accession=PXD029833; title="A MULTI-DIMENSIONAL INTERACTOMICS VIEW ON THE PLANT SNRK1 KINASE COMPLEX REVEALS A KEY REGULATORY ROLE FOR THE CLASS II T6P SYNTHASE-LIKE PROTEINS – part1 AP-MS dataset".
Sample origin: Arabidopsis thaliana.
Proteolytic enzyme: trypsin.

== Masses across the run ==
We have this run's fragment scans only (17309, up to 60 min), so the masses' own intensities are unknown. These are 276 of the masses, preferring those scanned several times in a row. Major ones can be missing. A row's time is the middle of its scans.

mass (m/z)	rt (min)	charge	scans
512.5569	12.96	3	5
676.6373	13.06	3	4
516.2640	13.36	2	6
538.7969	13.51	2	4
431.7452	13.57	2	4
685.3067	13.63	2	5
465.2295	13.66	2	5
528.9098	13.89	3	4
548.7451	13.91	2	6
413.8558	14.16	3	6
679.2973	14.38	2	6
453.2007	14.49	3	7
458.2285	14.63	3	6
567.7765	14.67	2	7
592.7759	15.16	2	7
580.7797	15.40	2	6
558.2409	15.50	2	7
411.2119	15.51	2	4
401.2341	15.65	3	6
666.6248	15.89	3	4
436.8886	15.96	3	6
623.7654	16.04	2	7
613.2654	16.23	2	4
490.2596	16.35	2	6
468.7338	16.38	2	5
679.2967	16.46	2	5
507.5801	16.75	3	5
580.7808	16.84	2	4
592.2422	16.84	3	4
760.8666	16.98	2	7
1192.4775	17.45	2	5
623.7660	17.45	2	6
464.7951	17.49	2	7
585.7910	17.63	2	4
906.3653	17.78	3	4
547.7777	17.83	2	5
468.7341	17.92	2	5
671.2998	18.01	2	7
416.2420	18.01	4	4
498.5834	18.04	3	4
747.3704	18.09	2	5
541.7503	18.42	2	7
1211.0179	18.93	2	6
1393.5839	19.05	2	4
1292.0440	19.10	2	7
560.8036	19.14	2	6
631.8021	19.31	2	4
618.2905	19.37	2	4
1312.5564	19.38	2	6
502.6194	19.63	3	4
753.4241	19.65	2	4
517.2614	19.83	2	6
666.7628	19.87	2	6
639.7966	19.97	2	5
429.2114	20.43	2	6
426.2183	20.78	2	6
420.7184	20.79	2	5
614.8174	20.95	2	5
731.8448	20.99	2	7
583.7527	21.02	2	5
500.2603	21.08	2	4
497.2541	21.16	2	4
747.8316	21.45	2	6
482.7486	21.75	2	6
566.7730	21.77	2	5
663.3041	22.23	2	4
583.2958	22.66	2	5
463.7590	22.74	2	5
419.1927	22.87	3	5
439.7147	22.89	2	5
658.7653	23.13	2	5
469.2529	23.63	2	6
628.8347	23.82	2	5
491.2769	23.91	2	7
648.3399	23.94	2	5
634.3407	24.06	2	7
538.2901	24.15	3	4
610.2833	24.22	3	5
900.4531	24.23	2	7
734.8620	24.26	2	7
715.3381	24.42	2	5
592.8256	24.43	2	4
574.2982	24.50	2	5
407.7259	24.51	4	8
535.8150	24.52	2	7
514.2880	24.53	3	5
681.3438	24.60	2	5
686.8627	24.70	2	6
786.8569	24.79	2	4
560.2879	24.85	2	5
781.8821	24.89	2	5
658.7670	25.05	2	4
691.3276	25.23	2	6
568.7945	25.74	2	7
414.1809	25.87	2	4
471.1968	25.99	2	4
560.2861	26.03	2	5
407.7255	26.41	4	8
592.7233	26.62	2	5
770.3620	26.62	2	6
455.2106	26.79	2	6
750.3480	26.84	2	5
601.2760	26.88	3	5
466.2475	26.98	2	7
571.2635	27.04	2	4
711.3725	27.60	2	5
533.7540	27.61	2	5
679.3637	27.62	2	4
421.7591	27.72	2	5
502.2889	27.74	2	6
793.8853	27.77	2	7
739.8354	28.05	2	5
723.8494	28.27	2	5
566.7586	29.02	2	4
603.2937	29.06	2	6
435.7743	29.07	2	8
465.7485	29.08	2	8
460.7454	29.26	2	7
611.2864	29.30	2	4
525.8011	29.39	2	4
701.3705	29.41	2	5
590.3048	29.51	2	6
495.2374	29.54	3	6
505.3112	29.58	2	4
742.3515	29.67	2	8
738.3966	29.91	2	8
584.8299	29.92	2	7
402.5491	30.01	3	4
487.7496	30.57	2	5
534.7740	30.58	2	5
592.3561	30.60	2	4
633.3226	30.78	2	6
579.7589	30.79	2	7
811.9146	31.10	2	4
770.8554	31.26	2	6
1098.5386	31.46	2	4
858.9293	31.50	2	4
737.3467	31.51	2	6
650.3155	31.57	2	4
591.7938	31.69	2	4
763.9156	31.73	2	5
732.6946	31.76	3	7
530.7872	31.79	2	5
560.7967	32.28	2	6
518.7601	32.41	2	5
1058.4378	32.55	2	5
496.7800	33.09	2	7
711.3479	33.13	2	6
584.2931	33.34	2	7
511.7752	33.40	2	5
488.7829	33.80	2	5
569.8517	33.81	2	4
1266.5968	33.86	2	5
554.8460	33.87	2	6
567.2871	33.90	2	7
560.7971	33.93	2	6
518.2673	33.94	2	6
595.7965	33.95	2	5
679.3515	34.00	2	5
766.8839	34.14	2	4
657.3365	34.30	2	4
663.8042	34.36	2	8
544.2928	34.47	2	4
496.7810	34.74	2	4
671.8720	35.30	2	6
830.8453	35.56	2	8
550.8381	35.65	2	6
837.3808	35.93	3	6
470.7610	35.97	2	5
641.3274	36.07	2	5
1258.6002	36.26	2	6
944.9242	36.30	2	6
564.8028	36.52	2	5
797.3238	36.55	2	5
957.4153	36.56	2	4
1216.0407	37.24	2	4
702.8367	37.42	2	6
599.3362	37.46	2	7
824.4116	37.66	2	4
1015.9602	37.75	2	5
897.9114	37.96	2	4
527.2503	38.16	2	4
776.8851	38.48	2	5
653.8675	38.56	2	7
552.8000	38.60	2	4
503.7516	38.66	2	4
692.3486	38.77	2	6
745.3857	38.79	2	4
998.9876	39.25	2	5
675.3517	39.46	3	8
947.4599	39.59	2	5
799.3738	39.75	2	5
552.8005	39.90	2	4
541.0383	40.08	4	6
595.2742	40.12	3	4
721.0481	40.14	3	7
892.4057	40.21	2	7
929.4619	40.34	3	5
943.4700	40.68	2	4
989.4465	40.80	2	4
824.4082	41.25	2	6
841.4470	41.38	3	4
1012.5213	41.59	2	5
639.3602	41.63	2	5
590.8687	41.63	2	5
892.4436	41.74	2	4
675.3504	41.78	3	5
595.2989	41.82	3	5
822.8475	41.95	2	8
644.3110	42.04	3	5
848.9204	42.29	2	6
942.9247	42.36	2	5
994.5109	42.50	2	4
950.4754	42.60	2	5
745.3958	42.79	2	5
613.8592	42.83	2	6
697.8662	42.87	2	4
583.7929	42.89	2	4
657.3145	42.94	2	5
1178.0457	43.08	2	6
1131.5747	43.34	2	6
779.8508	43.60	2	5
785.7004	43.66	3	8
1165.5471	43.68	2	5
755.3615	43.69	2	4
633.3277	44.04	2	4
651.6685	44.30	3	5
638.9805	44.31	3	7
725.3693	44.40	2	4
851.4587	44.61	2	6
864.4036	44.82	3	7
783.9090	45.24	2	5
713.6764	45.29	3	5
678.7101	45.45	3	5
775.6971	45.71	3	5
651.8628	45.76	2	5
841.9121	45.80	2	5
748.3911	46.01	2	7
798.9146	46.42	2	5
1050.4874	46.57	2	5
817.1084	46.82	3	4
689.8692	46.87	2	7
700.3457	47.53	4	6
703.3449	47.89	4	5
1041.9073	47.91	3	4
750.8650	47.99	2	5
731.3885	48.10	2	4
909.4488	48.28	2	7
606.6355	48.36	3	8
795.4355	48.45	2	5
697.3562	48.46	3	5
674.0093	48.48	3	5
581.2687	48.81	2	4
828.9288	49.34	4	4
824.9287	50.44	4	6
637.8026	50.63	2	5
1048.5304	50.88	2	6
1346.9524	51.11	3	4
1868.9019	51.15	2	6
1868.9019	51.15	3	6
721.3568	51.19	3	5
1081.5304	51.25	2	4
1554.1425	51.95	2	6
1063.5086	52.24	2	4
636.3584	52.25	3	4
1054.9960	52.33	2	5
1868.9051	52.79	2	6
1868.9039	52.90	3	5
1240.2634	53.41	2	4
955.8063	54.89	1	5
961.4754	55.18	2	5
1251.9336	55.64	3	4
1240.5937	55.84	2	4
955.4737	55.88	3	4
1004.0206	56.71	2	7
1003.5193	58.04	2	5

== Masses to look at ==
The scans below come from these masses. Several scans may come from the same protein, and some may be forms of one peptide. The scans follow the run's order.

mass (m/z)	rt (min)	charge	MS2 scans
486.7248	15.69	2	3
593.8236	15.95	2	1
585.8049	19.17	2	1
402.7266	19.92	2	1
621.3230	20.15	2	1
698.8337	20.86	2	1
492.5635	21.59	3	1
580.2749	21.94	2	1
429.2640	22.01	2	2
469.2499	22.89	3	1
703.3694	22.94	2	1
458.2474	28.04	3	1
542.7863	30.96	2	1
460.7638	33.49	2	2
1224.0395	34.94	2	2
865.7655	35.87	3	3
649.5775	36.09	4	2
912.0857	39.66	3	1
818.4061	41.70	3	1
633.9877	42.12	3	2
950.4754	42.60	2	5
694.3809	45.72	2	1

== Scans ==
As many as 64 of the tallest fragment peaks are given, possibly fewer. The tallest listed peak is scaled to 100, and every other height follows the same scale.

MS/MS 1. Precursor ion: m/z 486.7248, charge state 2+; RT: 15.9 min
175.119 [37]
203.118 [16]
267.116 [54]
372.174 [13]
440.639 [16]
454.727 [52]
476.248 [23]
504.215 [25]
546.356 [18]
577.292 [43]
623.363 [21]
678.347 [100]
Peaks accounted for: 175.119 is y1, 476.248 is y4, 577.292 is y5, 678.347 is y6, 267.116 is a2, 454.727 is precursor-CH4SO^2
ID: M(+15.99)FTTTAER 99%
Source protein: Actin-7 (ACT7, P53492) (or a close relative)

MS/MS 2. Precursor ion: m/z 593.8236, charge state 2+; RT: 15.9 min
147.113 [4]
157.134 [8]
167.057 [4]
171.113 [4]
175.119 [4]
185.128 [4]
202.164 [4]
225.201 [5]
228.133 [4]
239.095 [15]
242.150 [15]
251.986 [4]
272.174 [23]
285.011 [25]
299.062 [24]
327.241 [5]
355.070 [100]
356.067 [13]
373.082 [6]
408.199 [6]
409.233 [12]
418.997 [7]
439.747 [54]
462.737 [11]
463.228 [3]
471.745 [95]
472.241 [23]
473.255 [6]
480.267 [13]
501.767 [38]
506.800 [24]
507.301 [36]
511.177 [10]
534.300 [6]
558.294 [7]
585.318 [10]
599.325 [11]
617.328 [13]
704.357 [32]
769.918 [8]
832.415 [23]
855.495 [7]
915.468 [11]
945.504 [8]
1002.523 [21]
Peaks accounted for: 175.119 is y1, 272.174 is y2, 409.233 is y3, 480.267 is y4, 617.328 is y5, 704.357 is y6, 832.415 is y7, 945.504 is y8, 473.255 is y8^2, 1002.523 is y9, 501.767 is y9^2, 185.128 is b2, 242.150 is b3, 915.468 is b9, 408.199 is y7-NH3^2, 157.134 is a2, 585.318 is precursor-NH3^2
ID: ALGLQSHAHPR 99%
Source protein: SNF1-related protein kinase catalytic subunit alpha KIN11 (KIN11, P92958)

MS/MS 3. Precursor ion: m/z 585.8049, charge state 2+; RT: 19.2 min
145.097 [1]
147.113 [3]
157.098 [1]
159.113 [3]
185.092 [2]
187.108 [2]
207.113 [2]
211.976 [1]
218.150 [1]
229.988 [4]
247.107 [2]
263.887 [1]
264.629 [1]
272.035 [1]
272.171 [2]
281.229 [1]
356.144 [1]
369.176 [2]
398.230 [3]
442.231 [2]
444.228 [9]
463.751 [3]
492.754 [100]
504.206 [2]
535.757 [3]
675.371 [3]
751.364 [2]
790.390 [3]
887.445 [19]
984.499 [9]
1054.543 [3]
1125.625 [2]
Peaks accounted for: 147.113 is y1, 218.150 is y2, 675.371 is y6, 790.390 is y7, 887.445 is y8, 444.228 is y8^2, 984.499 is y9, 492.754 is y9^2, 187.108 is b2, 159.113 is a2, 157.098 is internal SP-CO, 185.092 is internal SP
ID: VSPPDTVEQAK 99%
Source protein: SNF1-related protein kinase catalytic subunit alpha KIN11 (KIN11, P92958)

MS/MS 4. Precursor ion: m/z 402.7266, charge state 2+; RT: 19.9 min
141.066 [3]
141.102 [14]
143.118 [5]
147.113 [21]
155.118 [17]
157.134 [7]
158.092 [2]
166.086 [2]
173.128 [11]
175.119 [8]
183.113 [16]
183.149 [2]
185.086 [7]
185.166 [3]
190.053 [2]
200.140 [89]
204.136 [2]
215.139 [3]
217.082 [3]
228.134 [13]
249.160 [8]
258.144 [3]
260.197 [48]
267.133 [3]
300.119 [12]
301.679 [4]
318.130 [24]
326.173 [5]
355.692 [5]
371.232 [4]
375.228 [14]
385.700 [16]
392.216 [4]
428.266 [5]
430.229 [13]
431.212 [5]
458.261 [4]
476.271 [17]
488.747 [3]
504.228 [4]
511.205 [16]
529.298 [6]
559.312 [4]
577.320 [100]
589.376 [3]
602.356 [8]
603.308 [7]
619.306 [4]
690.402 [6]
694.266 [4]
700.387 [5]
Peaks accounted for: 147.113 is y1, 260.197 is y2, 375.228 is y3, 476.271 is y4, 577.320 is y5, 690.402 is y6, 228.134 is b2, 430.229 is b4, 458.261 is y4-H2O, 559.312 is y5-H2O, 200.140 is a2, 215.139 is internal IT, 217.082 is internal TD, 300.119 is internal TTD-H2O, 318.130 is internal TTD, 431.212 is internal ITTD
ID: NITTDLK 99%
Source protein: Mitochondrial outer membrane protein porin 1 (VDAC1, Q9SRH5)

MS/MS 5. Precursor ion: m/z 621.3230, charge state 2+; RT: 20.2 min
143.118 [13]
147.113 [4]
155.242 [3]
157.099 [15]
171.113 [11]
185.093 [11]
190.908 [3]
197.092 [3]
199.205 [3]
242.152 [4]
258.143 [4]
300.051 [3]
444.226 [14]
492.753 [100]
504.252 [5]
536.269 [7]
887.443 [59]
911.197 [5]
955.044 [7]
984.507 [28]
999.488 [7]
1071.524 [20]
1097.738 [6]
Compared with scan 3, this peptide measures about 71.04 Da heavier. Recurring here: scan 3's y1, y8, y8^2, y9 and y9^2. Shifted by that mass: scan 3's b2 to 258.143 (b3 here).
Peaks accounted for: 147.113 is y1, 887.443 is y8, 444.226 is y8^2, 984.507 is y9, 492.753 is y9^2, 1071.524 is y10, 536.269 is y10^2, 171.113 is b2, 258.143 is b3, 143.118 is a2, 185.093 is internal SP
ID: AVSPPDTVEQAK 85%
Source protein: SNF1-related protein kinase catalytic subunit alpha KIN11 (KIN11, P92958)

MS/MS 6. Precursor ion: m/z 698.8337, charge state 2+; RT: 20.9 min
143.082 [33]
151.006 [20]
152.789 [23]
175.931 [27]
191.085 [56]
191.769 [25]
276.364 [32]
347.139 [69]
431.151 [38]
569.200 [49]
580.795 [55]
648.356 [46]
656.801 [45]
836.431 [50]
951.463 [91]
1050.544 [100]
Peaks accounted for: 648.356 is y6, 836.431 is y8, 951.463 is y9, 347.139 is b3, 580.795 is y11-H2O^2, 191.085 is a2
ID: SMQVDSTATTVEK 90%
Source protein: 26S proteasome non-ATPase regulatory subunit 1 homolog B (RPN2B, Q9MAT0)

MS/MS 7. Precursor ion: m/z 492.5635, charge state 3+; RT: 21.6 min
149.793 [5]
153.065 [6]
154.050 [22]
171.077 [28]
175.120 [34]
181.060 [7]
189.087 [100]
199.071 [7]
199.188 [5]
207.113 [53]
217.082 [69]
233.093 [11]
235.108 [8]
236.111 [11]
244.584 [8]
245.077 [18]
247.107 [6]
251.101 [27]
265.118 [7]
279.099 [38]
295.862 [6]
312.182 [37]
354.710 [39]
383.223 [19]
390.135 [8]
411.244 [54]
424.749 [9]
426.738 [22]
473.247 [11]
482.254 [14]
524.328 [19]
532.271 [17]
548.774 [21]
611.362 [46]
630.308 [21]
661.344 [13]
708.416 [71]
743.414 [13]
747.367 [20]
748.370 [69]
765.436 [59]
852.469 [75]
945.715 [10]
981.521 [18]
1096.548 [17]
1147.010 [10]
Peaks accounted for: 175.120 is y1, 312.182 is y2, 411.244 is y3, 524.328 is y4, 611.362 is y5, 708.416 is y6, 354.710 is y6^2, 765.436 is y7, 383.223 is y7^2, 852.469 is y8, 426.738 is y8^2, 981.521 is y9, 1096.548 is y10, 548.774 is y10^2, 630.308 is y11^2, 217.082 is b2, 482.254 is y9-H2O^2, 199.071 is b2-H2O, 189.087 is a2, 245.077 is internal DE, 251.101 is internal YD-CO, 279.099 is internal YD
ID: SEYDESGPSIVHR 99%
Source protein: Actin-7 (ACT7, P53492)

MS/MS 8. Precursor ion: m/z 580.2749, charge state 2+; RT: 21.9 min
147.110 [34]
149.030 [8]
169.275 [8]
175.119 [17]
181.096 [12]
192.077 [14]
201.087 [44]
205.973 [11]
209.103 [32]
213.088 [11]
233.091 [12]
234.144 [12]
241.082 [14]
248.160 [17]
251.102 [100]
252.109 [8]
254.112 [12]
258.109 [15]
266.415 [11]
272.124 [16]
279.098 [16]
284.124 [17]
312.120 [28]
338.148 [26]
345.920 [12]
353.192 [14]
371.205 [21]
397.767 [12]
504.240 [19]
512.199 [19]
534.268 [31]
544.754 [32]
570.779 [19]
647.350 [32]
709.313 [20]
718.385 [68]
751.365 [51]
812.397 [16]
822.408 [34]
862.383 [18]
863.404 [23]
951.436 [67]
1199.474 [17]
Peaks accounted for: 175.119 is y1, 822.408 is y6, 951.436 is y7, 544.754 is y8^2, 209.103 is b2, 338.148 is b3, 709.313 is b6
ID: AHELEEFER 99%
Source protein: rRNA biogenesis protein RRP5 (RRP5, F4J8K6)

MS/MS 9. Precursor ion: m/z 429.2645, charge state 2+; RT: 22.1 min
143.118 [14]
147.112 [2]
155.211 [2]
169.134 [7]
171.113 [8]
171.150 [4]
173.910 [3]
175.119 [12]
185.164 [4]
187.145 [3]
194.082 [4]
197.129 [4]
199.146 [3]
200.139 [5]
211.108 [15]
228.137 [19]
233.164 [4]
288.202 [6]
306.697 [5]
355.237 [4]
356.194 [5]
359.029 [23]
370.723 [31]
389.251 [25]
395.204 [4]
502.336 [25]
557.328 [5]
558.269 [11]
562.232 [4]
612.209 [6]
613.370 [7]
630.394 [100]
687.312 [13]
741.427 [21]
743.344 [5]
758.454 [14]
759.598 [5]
Peaks accounted for: 175.119 is y1, 288.202 is y2, 389.251 is y3, 502.336 is y4, 630.394 is y5, 758.454 is y6, 228.137 is b2, 356.194 is b3, 613.370 is y5-NH3, 306.697 is y5-H2O^2, 741.427 is y6-NH3, 370.723 is y6-H2O^2, 211.108 is b2-NH3, 200.139 is a2
ID: VQQITIR 99%
Source protein: Heat shock 70 kDa protein 10, mitochondrial (HSP70-10, Q9LDZ0)

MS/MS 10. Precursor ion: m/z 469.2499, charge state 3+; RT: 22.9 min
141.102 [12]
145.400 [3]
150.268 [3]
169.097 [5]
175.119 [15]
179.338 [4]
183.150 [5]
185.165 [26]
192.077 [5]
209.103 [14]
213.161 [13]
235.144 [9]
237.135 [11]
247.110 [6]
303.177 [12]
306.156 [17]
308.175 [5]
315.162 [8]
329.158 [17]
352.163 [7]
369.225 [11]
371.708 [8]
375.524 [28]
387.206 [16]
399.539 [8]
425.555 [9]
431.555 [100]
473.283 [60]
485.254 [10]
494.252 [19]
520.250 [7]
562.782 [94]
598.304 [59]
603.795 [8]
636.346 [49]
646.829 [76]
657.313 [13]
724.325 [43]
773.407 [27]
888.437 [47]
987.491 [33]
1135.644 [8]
Peaks accounted for: 175.119 is y1, 303.177 is y3, 473.283 is y5, 636.346 is y6, 773.407 is y7, 387.206 is y7^2, 888.437 is y8, 987.491 is y9, 494.252 is y9^2, 562.782 is y10^2, 375.524 is y10^3, 598.304 is y11^2, 646.829 is y12^2, 431.555 is y12^3, 485.254 is y9-H2O^2, 183.150 is a2, 141.102 is internal PA-CO, 169.097 is internal PA, 209.103 is internal AH, 237.135 is internal HV, 306.156 is internal PAH, 352.163 is internal HVD, 520.250 is internal PAHVD, 657.313 is internal PAHVDH
ID: IPAHVDHYGLGAR 99%
Source protein: SNF1-related protein kinase catalytic subunit alpha KIN11 (KIN11, P92958)

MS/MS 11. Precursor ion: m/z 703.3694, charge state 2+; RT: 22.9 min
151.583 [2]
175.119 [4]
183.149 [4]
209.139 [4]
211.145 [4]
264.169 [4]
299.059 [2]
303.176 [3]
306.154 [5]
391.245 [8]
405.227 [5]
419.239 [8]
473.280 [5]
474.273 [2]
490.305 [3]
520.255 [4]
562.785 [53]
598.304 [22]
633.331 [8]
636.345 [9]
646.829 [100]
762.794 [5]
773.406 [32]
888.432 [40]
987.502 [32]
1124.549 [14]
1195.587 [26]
Same neutral mass as scan 10, at another charge and at about the same time. Recurring here: that scan's y5, y6, y7, y8, y9, y10^2, y11^2 and y12^2.
Peaks accounted for: 175.119 is y1, 303.176 is y3, 473.280 is y5, 636.345 is y6, 773.406 is y7, 888.432 is y8, 987.502 is y9, 1124.549 is y10, 562.785 is y10^2, 1195.587 is y11, 598.304 is y11^2, 646.829 is y12^2, 211.145 is b2, 419.239 is b4, 633.331 is b6, 264.169 is b3-H2O, 183.149 is a2, 391.245 is a4, 306.154 is internal PAH, 405.227 is internal PAHV, 520.255 is internal PAHVD
ID: IPAHVDHYGLGAR 99%
Source protein: SNF1-related protein kinase catalytic subunit alpha KIN11 (KIN11, P92958)

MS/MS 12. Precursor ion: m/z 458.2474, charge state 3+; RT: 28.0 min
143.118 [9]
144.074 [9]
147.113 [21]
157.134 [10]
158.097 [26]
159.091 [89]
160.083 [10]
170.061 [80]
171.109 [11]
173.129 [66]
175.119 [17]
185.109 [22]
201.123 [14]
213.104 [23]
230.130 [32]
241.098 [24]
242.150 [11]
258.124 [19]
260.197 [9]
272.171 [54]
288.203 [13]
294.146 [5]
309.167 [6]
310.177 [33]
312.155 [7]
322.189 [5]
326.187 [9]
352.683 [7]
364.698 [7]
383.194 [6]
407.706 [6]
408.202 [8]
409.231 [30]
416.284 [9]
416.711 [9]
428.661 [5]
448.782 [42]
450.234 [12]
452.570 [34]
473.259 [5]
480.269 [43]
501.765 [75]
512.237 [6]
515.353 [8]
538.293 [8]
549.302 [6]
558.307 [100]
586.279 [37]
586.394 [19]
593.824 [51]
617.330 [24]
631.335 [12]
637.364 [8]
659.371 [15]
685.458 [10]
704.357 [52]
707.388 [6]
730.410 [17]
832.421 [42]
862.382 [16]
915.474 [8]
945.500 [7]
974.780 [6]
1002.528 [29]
Compared with scan 2, this peptide measures about 186.09 Da heavier. Recurring here: scan 2's y4, y5, y6, y7, y8, y8^2, y9 and y9^2.
Peaks accounted for: 175.119 is y1, 272.171 is y2, 409.231 is y3, 480.269 is y4, 617.330 is y5, 309.167 is y5^2, 704.357 is y6, 352.683 is y6^2, 832.421 is y7, 416.711 is y7^2, 945.500 is y8, 473.259 is y8^2, 1002.528 is y9, 501.765 is y9^2, 558.307 is y10^2, 593.824 is y11^2, 258.124 is b2, 407.706 is y7-H2O^2, 408.202 is y7-NH3^2, 549.302 is y10-H2O^2, 230.130 is a2, 452.570 is precursor-NH3^3, 242.150 is internal LQ, 159.091 is W immonium
ID: WALGLQSHAHPR 99%
Source protein: SNF1-related protein kinase catalytic subunit alpha KIN11 (KIN11, P92958)

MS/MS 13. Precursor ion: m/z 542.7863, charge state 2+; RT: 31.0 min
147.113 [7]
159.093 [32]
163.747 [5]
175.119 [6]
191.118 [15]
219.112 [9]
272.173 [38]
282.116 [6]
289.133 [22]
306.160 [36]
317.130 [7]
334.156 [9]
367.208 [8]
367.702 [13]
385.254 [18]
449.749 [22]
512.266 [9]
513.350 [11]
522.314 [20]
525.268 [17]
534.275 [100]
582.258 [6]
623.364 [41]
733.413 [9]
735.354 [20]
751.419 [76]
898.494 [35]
Peaks accounted for: 175.119 is y1, 272.173 is y2, 385.254 is y3, 522.314 is y4, 623.364 is y5, 751.419 is y6, 898.494 is y7, 449.749 is y7^2, 334.156 is b2, 733.413 is y6-H2O, 367.208 is y6-H2O^2, 367.702 is y6-NH3^2, 306.160 is a2, 534.275 is precursor-NH3^2, 159.093 is W immonium
ID: WFQTHLPR 99%
Source protein: SNF1-related protein kinase catalytic subunit alpha KIN11 (KIN11, P92958)

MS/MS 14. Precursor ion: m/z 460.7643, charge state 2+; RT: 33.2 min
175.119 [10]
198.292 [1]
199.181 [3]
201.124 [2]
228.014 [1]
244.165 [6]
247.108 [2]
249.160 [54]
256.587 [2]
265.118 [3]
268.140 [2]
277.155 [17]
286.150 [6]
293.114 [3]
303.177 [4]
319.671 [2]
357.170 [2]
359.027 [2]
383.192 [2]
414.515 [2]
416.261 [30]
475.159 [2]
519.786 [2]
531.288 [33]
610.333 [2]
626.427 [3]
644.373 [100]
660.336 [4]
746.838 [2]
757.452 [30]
Peaks accounted for: 175.119 is y1, 303.177 is y2, 416.261 is y3, 531.288 is y4, 644.373 is y5, 757.452 is y6, 277.155 is b2, 286.150 is y2-NH3, 249.160 is a2
ID: YLLDLQR 50%; YLLDIQR 50%
These differ only by I and L, which have the same mass.
Source protein: SNF1-related protein kinase catalytic subunit alpha KIN11 (KIN11, P92958) (or a close relative)

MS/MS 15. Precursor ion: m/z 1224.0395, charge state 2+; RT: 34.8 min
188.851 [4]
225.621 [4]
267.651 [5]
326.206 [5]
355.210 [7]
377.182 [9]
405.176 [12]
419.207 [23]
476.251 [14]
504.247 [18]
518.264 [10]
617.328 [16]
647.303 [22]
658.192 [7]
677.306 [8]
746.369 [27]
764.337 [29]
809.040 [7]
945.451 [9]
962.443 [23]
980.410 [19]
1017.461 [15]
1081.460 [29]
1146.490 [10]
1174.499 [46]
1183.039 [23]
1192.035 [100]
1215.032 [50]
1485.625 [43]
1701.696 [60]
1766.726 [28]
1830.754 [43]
Peaks accounted for: 419.207 is y3, 677.306 is y6, 764.337 is y7, 980.410 is y9, 1081.460 is y10, 1485.625 is y13, 1701.696 is y15, 1830.754 is y16, 1174.499 is y21^2, 504.247 is b5, 617.328 is b6, 746.369 is b7, 962.443 is b9, 355.210 is y3-CH4SO, 1017.461 is y10-CH4SO, 476.251 is a5, 1192.035 is precursor-CH4SO^2, 1215.032 is precursor-H2O^2, 405.176 is internal EFQ, 518.264 is internal PSGYL, 647.303 is internal PSGYLE
ID: VPSGYLESEFQETTDSGSNPM(+15.99)R 90%
Source protein: SNF1-related protein kinase catalytic subunit alpha KIN11 (KIN11, P92958)

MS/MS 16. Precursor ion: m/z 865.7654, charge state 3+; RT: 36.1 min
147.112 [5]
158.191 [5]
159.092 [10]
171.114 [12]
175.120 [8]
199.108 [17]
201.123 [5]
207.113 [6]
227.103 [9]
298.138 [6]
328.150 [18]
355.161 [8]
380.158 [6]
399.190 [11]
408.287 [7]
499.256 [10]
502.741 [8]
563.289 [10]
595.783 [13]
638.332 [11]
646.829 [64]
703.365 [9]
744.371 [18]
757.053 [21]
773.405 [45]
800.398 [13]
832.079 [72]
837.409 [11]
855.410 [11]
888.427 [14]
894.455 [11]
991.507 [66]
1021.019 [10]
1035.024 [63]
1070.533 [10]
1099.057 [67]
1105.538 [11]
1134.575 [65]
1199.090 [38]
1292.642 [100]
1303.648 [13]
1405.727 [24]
Compared with scan 10, the neutral mass is about 1189.55 Da heavier. Shared peaks include that scan's y1, y7, y8 and y12^2.
Peaks accounted for: 175.120 is y1, 773.405 is y7, 888.427 is y8, 1292.642 is y12, 646.829 is y12^2, 1405.727 is y13, 703.365 is y13^2, 991.507 is y18^2, 1035.024 is y19^2, 1070.533 is y20^2, 1099.057 is y21^2, 1134.575 is y22^2, 1199.090 is y23^2, 832.079 is y24^3, 199.108 is b2, 328.150 is b3, 399.190 is b4, 502.741 is b11^2, 595.783 is b12^2, 1303.648 is b13, 171.114 is a2, 227.103 is internal PE, 298.138 is internal PEA, 355.161 is internal PEAG, 159.092 is W immonium
ID: TPEAGASPVGHWIPAHVDHYGLGAR 99%
Source protein: SNF1-related protein kinase catalytic subunit alpha KIN11 (KIN11, P92958)

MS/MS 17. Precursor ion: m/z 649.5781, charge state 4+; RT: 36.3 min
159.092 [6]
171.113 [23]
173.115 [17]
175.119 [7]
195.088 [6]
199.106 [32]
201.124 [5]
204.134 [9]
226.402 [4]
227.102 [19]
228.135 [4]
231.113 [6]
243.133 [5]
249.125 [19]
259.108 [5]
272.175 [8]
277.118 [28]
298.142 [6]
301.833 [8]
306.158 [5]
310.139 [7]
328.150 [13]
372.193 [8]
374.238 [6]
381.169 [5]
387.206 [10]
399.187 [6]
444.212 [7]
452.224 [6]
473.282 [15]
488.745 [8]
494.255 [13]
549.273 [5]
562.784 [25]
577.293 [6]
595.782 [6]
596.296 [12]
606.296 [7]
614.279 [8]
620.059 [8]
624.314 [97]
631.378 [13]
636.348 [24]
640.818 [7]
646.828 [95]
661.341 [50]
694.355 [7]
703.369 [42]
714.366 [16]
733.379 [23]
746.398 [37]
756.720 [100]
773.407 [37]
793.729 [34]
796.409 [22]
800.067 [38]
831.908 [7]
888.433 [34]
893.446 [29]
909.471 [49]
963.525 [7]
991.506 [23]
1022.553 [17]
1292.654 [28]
The same neutral mass as scan 16, in a different charge state and at about the same time. The peaks in common include that scan's b12^2, y1, y7, y8, y12, y12^2, y13^2 and y18^2.
Peaks accounted for: 175.119 is y1, 473.282 is y5, 636.348 is y6, 773.407 is y7, 387.206 is y7^2, 888.433 is y8, 494.255 is y9^2, 562.784 is y10^2, 1292.654 is y12, 646.828 is y12^2, 703.369 is y13^2, 796.409 is y14^2, 893.446 is y16^2, 991.506 is y18^2, 661.341 is y18^3, 756.720 is y22^3, 624.314 is y24^4, 199.106 is b2, 328.150 is b3, 399.187 is b4, 614.279 is b7, 595.782 is b12^2, 310.139 is b3-H2O, 171.113 is a2, 195.088 is internal GH, 227.102 is internal PE, 228.135 is internal GLG, 298.142 is internal PEA, 306.158 is internal PAH, 381.169 is internal GHW, 159.092 is W immonium
ID: TPEAGASPVGHWIPAHVDHYGLGAR 99%
Source protein: SNF1-related protein kinase catalytic subunit alpha KIN11 (KIN11, P92958)

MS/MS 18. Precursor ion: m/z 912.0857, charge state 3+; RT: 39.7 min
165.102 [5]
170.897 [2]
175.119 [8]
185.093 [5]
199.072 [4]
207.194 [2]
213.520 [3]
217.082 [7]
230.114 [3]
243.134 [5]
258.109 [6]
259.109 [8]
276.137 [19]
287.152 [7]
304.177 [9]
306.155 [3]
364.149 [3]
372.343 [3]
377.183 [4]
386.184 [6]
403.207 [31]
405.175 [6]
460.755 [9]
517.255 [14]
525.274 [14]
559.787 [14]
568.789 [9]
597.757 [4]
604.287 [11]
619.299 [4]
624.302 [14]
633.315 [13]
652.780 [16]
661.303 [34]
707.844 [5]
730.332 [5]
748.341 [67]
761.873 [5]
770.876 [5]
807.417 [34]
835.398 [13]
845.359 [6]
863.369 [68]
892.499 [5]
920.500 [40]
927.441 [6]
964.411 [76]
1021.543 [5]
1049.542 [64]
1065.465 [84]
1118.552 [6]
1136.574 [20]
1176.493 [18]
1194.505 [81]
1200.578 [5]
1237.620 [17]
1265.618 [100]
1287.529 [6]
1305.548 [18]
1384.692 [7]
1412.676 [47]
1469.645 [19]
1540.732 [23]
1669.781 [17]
Peaks accounted for: 175.119 is y1, 306.155 is y2, 517.255 is y4, 604.287 is y5, 661.303 is y6, 748.341 is y7, 863.369 is y8, 964.411 is y9, 1065.465 is y10, 1194.505 is y11, 597.757 is y11^2, 1469.645 is y13, 304.177 is b2, 807.417 is b7, 920.500 is b8, 460.755 is b8^2, 1049.542 is b9, 525.274 is b9^2, 1136.574 is b10, 568.789 is b10^2, 1265.618 is b11, 633.315 is b11^2, 1412.676 is b12, 1540.732 is b13, 770.876 is b13^2, 1669.781 is b14, 835.398 is b14^2, 386.184 is y3-NH3, 730.332 is y7-H2O, 845.359 is y8-H2O, 1176.493 is y11-H2O, 1305.548 is y12-NH3, 652.780 is y12-H2O^2, 287.152 is b2-NH3, 1118.552 is b10-H2O, 559.787 is b10-H2O^2, 624.302 is b11-H2O^2, 761.873 is b13-H2O^2, 927.441 is b16-H2O^2, 892.499 is a8, 1021.543 is a9, 1237.620 is a11, 1384.692 is a12, 185.093 is internal PS, 199.072 is internal ES-H2O, 217.082 is internal ES, 230.114 is internal QE-CO, 243.134 is internal LE, 258.109 is internal QE, 276.137 is internal FQ, 364.149 is internal SEF, 405.175 is internal EFQ
ID: FRVPSGYLESEFQETTDSGSNPMR 99%
Source protein: SNF1-related protein kinase catalytic subunit alpha KIN11 (KIN11, P92958)

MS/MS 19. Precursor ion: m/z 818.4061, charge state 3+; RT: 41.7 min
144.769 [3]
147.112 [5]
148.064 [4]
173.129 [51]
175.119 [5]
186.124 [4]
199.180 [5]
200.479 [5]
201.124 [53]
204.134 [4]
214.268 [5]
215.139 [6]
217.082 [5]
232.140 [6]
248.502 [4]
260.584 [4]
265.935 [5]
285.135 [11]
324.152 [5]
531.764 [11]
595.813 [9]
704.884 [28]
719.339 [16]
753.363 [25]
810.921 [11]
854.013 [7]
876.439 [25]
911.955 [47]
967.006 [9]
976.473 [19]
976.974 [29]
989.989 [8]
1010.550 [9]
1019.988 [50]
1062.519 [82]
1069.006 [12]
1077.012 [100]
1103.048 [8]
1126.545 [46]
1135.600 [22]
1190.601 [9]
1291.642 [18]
Peaks accounted for: 175.119 is y1, 719.339 is y6, 1062.519 is y9, 531.764 is y9^2, 595.813 is y10^2, 810.921 is y14^2, 876.439 is y15^2, 911.955 is y16^2, 976.473 is y17^2, 1019.988 is y18^2, 1077.012 is y19^2, 1126.545 is y20^2, 201.124 is b2, 173.129 is a2, 215.139 is internal LT, 217.082 is internal SE, 976.974 is y17^2 13C
ID: SLVNSEAMESLTKPFVAEENTR via the M+1 peak 99%
Source protein: hypothetical protein (AT9943_LOCUS5020, A0A7G2E4G7)

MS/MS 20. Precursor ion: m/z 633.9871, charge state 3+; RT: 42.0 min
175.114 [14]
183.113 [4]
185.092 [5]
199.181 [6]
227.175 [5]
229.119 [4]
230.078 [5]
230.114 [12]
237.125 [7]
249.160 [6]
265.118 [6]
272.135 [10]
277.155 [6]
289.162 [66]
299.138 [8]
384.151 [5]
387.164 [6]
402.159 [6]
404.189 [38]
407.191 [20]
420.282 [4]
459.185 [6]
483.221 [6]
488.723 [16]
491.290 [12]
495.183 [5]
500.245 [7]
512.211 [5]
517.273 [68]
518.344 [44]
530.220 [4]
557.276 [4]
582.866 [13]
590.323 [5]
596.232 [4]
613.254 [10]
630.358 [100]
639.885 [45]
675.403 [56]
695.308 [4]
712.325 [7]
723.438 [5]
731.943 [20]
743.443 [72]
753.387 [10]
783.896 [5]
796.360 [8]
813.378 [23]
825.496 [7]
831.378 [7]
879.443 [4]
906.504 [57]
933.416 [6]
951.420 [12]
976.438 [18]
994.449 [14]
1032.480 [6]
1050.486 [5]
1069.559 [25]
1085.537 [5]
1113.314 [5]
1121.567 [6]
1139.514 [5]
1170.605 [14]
Peaks accounted for: 289.162 is y2, 404.189 is y3, 517.273 is y4, 630.358 is y5, 743.443 is y6, 906.504 is y7, 1069.559 is y8, 1170.605 is y9, 230.114 is b2, 459.185 is b4, 530.220 is b5, 831.378 is b8, 994.449 is b9, 272.135 is y2-NH3, 387.164 is y3-NH3, 500.245 is y4-NH3, 512.211 is b5-H2O, 613.254 is b6-H2O, 712.325 is b7-H2O, 813.378 is b8-H2O, 976.438 is b9-H2O, 199.181 is internal LL-CO, 227.175 is internal LL, 229.119 is internal LD, 230.078 is internal ND, 237.125 is internal TY-CO, 249.160 is internal YL-CO, 265.118 is internal TY, 277.155 is internal YL, 402.159 is internal NDAT
ID: TQNDATVTYYLLLDNR 99%
Source protein: SNF1-related protein kinase catalytic subunit alpha KIN11 (KIN11, P92958)

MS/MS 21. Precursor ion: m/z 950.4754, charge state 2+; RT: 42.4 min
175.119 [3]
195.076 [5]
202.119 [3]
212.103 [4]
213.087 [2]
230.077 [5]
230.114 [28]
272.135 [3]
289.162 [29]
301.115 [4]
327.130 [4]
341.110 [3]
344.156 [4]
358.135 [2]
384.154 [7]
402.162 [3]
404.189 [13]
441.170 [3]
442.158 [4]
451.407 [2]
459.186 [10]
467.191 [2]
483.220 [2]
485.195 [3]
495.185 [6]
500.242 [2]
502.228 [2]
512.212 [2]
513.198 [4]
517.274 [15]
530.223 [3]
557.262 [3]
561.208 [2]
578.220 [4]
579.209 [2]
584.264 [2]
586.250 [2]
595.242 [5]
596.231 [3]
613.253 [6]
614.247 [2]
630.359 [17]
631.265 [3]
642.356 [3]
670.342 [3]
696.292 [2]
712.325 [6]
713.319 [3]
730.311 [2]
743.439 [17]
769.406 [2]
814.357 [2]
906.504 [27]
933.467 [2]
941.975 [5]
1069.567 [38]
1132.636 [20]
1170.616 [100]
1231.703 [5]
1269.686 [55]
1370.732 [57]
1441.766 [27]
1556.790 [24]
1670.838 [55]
The same neutral mass as scan 20, at another charge and at about the same time. Recurring here: that scan's y2, y3, y4, y5, y6, y7, y8 and y9.
Peaks accounted for: 175.119 is y1, 289.162 is y2, 404.189 is y3, 517.274 is y4, 630.359 is y5, 743.439 is y6, 906.504 is y7, 1069.567 is y8, 1170.616 is y9, 1269.686 is y10, 1370.732 is y11, 1441.766 is y12, 1556.790 is y13, 1670.838 is y14, 230.114 is b2, 344.156 is b3, 459.186 is b4, 530.223 is b5, 631.265 is b6, 272.135 is y2-NH3, 500.242 is y4-NH3, 212.103 is b2-H2O, 213.087 is b2-NH3, 327.130 is b3-NH3, 441.170 is b4-H2O, 442.158 is b4-NH3, 512.212 is b5-H2O, 513.198 is b5-NH3, 613.253 is b6-H2O, 614.247 is b6-NH3, 712.325 is b7-H2O, 814.357 is b8-NH3, 202.119 is a2, 502.228 is a5, 230.077 is internal ND, 301.115 is internal NDA, 358.135 is internal QND, 402.162 is internal NDAT
ID: TQNDATVTYYLLLDNR 99%
Source protein: SNF1-related protein kinase catalytic subunit alpha KIN11 (KIN11, P92958)

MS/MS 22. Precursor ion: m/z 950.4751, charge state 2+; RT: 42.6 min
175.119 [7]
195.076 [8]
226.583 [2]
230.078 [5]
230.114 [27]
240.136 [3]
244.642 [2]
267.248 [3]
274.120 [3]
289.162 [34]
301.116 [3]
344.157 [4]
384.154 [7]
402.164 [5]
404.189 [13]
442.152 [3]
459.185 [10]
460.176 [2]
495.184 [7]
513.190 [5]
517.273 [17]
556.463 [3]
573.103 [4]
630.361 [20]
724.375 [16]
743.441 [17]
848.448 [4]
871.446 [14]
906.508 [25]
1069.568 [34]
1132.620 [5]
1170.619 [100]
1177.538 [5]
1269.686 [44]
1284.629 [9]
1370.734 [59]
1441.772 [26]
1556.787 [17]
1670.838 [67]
The same precursor as scan 21 and at about the same time. Recurring here: scan 21's y7, y8, y9, y10, y11, y12, y13 and y14.
Peaks accounted for: 175.119 is y1, 289.162 is y2, 404.189 is y3, 517.273 is y4, 630.361 is y5, 743.441 is y6, 906.508 is y7, 1069.568 is y8, 1170.619 is y9, 1269.686 is y10, 1370.734 is y11, 1441.772 is y12, 1556.787 is y13, 1670.838 is y14, 230.114 is b2, 344.157 is b3, 459.185 is b4, 513.190 is b5-NH3, 230.078 is internal ND, 301.116 is internal NDA, 402.164 is internal NDAT
ID: TQNDATVTYYLLLDNR 99%
Source protein: SNF1-related protein kinase catalytic subunit alpha KIN11 (KIN11, P92958)

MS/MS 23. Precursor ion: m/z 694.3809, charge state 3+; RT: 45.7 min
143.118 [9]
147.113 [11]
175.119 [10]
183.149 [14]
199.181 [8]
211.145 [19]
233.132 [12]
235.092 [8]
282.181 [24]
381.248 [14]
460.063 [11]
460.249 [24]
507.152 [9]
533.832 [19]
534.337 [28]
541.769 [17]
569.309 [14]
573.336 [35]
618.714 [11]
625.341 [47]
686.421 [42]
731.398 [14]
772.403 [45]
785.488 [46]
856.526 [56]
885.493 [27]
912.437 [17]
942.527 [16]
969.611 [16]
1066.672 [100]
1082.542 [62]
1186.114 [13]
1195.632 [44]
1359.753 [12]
Peaks accounted for: 147.113 is y1, 625.341 is y7, 772.403 is y8, 885.493 is y9, 569.309 is b5, 912.437 is b8, 1082.542 is b10, 541.769 is b10^2, 1195.632 is b11, 175.119 is b3-H2O^2
ID: RIPSDLDDLGLLFGGGLHGK via the M+1 peak 90%
Source protein: rRNA biogenesis protein RRP5 (RRP5, F4J8K6)

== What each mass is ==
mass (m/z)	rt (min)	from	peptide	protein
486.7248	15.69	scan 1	M(+15.99)FTTTAER	ACT7 (or a close relative)
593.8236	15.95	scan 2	ALGLQSHAHPR	KIN11
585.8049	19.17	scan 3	VSPPDTVEQAK	KIN11
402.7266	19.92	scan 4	NITTDLK	VDAC1
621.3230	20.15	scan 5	AVSPPDTVEQAK	KIN11
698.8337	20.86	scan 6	SMQVDSTATTVEK	RPN2B
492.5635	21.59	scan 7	SEYDESGPSIVHR	ACT7
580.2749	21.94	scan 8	AHELEEFER	RRP5
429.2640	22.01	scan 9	VQQITIR	HSP70-10
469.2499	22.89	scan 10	IPAHVDHYGLGAR	KIN11
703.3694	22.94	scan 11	IPAHVDHYGLGAR	KIN11
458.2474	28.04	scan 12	WALGLQSHAHPR	KIN11
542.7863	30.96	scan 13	WFQTHLPR	KIN11
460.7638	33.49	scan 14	YLLDLQR (I or L uncertain)	KIN11 (or a close relative)
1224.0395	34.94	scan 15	VPSGYLESEFQETTDSGSNPM(+15.99)R	KIN11
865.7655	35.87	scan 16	TPEAGASPVGHWIPAHVDHYGLGAR	KIN11
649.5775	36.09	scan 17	TPEAGASPVGHWIPAHVDHYGLGAR	KIN11
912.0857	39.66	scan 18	FRVPSGYLESEFQETTDSGSNPMR	KIN11
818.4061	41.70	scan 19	SLVNSEAMESLTKPFVAEENTR via the M+1 peak	hypothetical protein (A0A7G2E4G7)
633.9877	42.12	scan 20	TQNDATVTYYLLLDNR	KIN11
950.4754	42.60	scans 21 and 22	TQNDATVTYYLLLDNR	KIN11
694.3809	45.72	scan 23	RIPSDLDDLGLLFGGGLHGK via the M+1 peak	RRP5

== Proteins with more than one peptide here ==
- Scans 1 and 7: 2 peptides of Actin-7 (ACT7, P53492). These scans cover residues 201-208 and 362-374 of its 377 residues. 1 of the peptides could also come from a close relative.
- Scans 2, 3, 5, 10, 11, 12, 13, 14, 15, 16, 17, 18, 20, 21 and 22: 11 peptides of SNF1-related protein kinase catalytic subunit alpha KIN11 (KIN11, P92958). These scans cover residues 271-278, 281-292, 320-384, 393-404 and 484-490 of its 512 residues. 1 of the peptides could also come from a close relative.
- Scans 8 and 23: 2 peptides of rRNA biogenesis protein RRP5 (RRP5, F4J8K6). These scans cover residues 93-112 and 1189-1197 of its 1920 residues.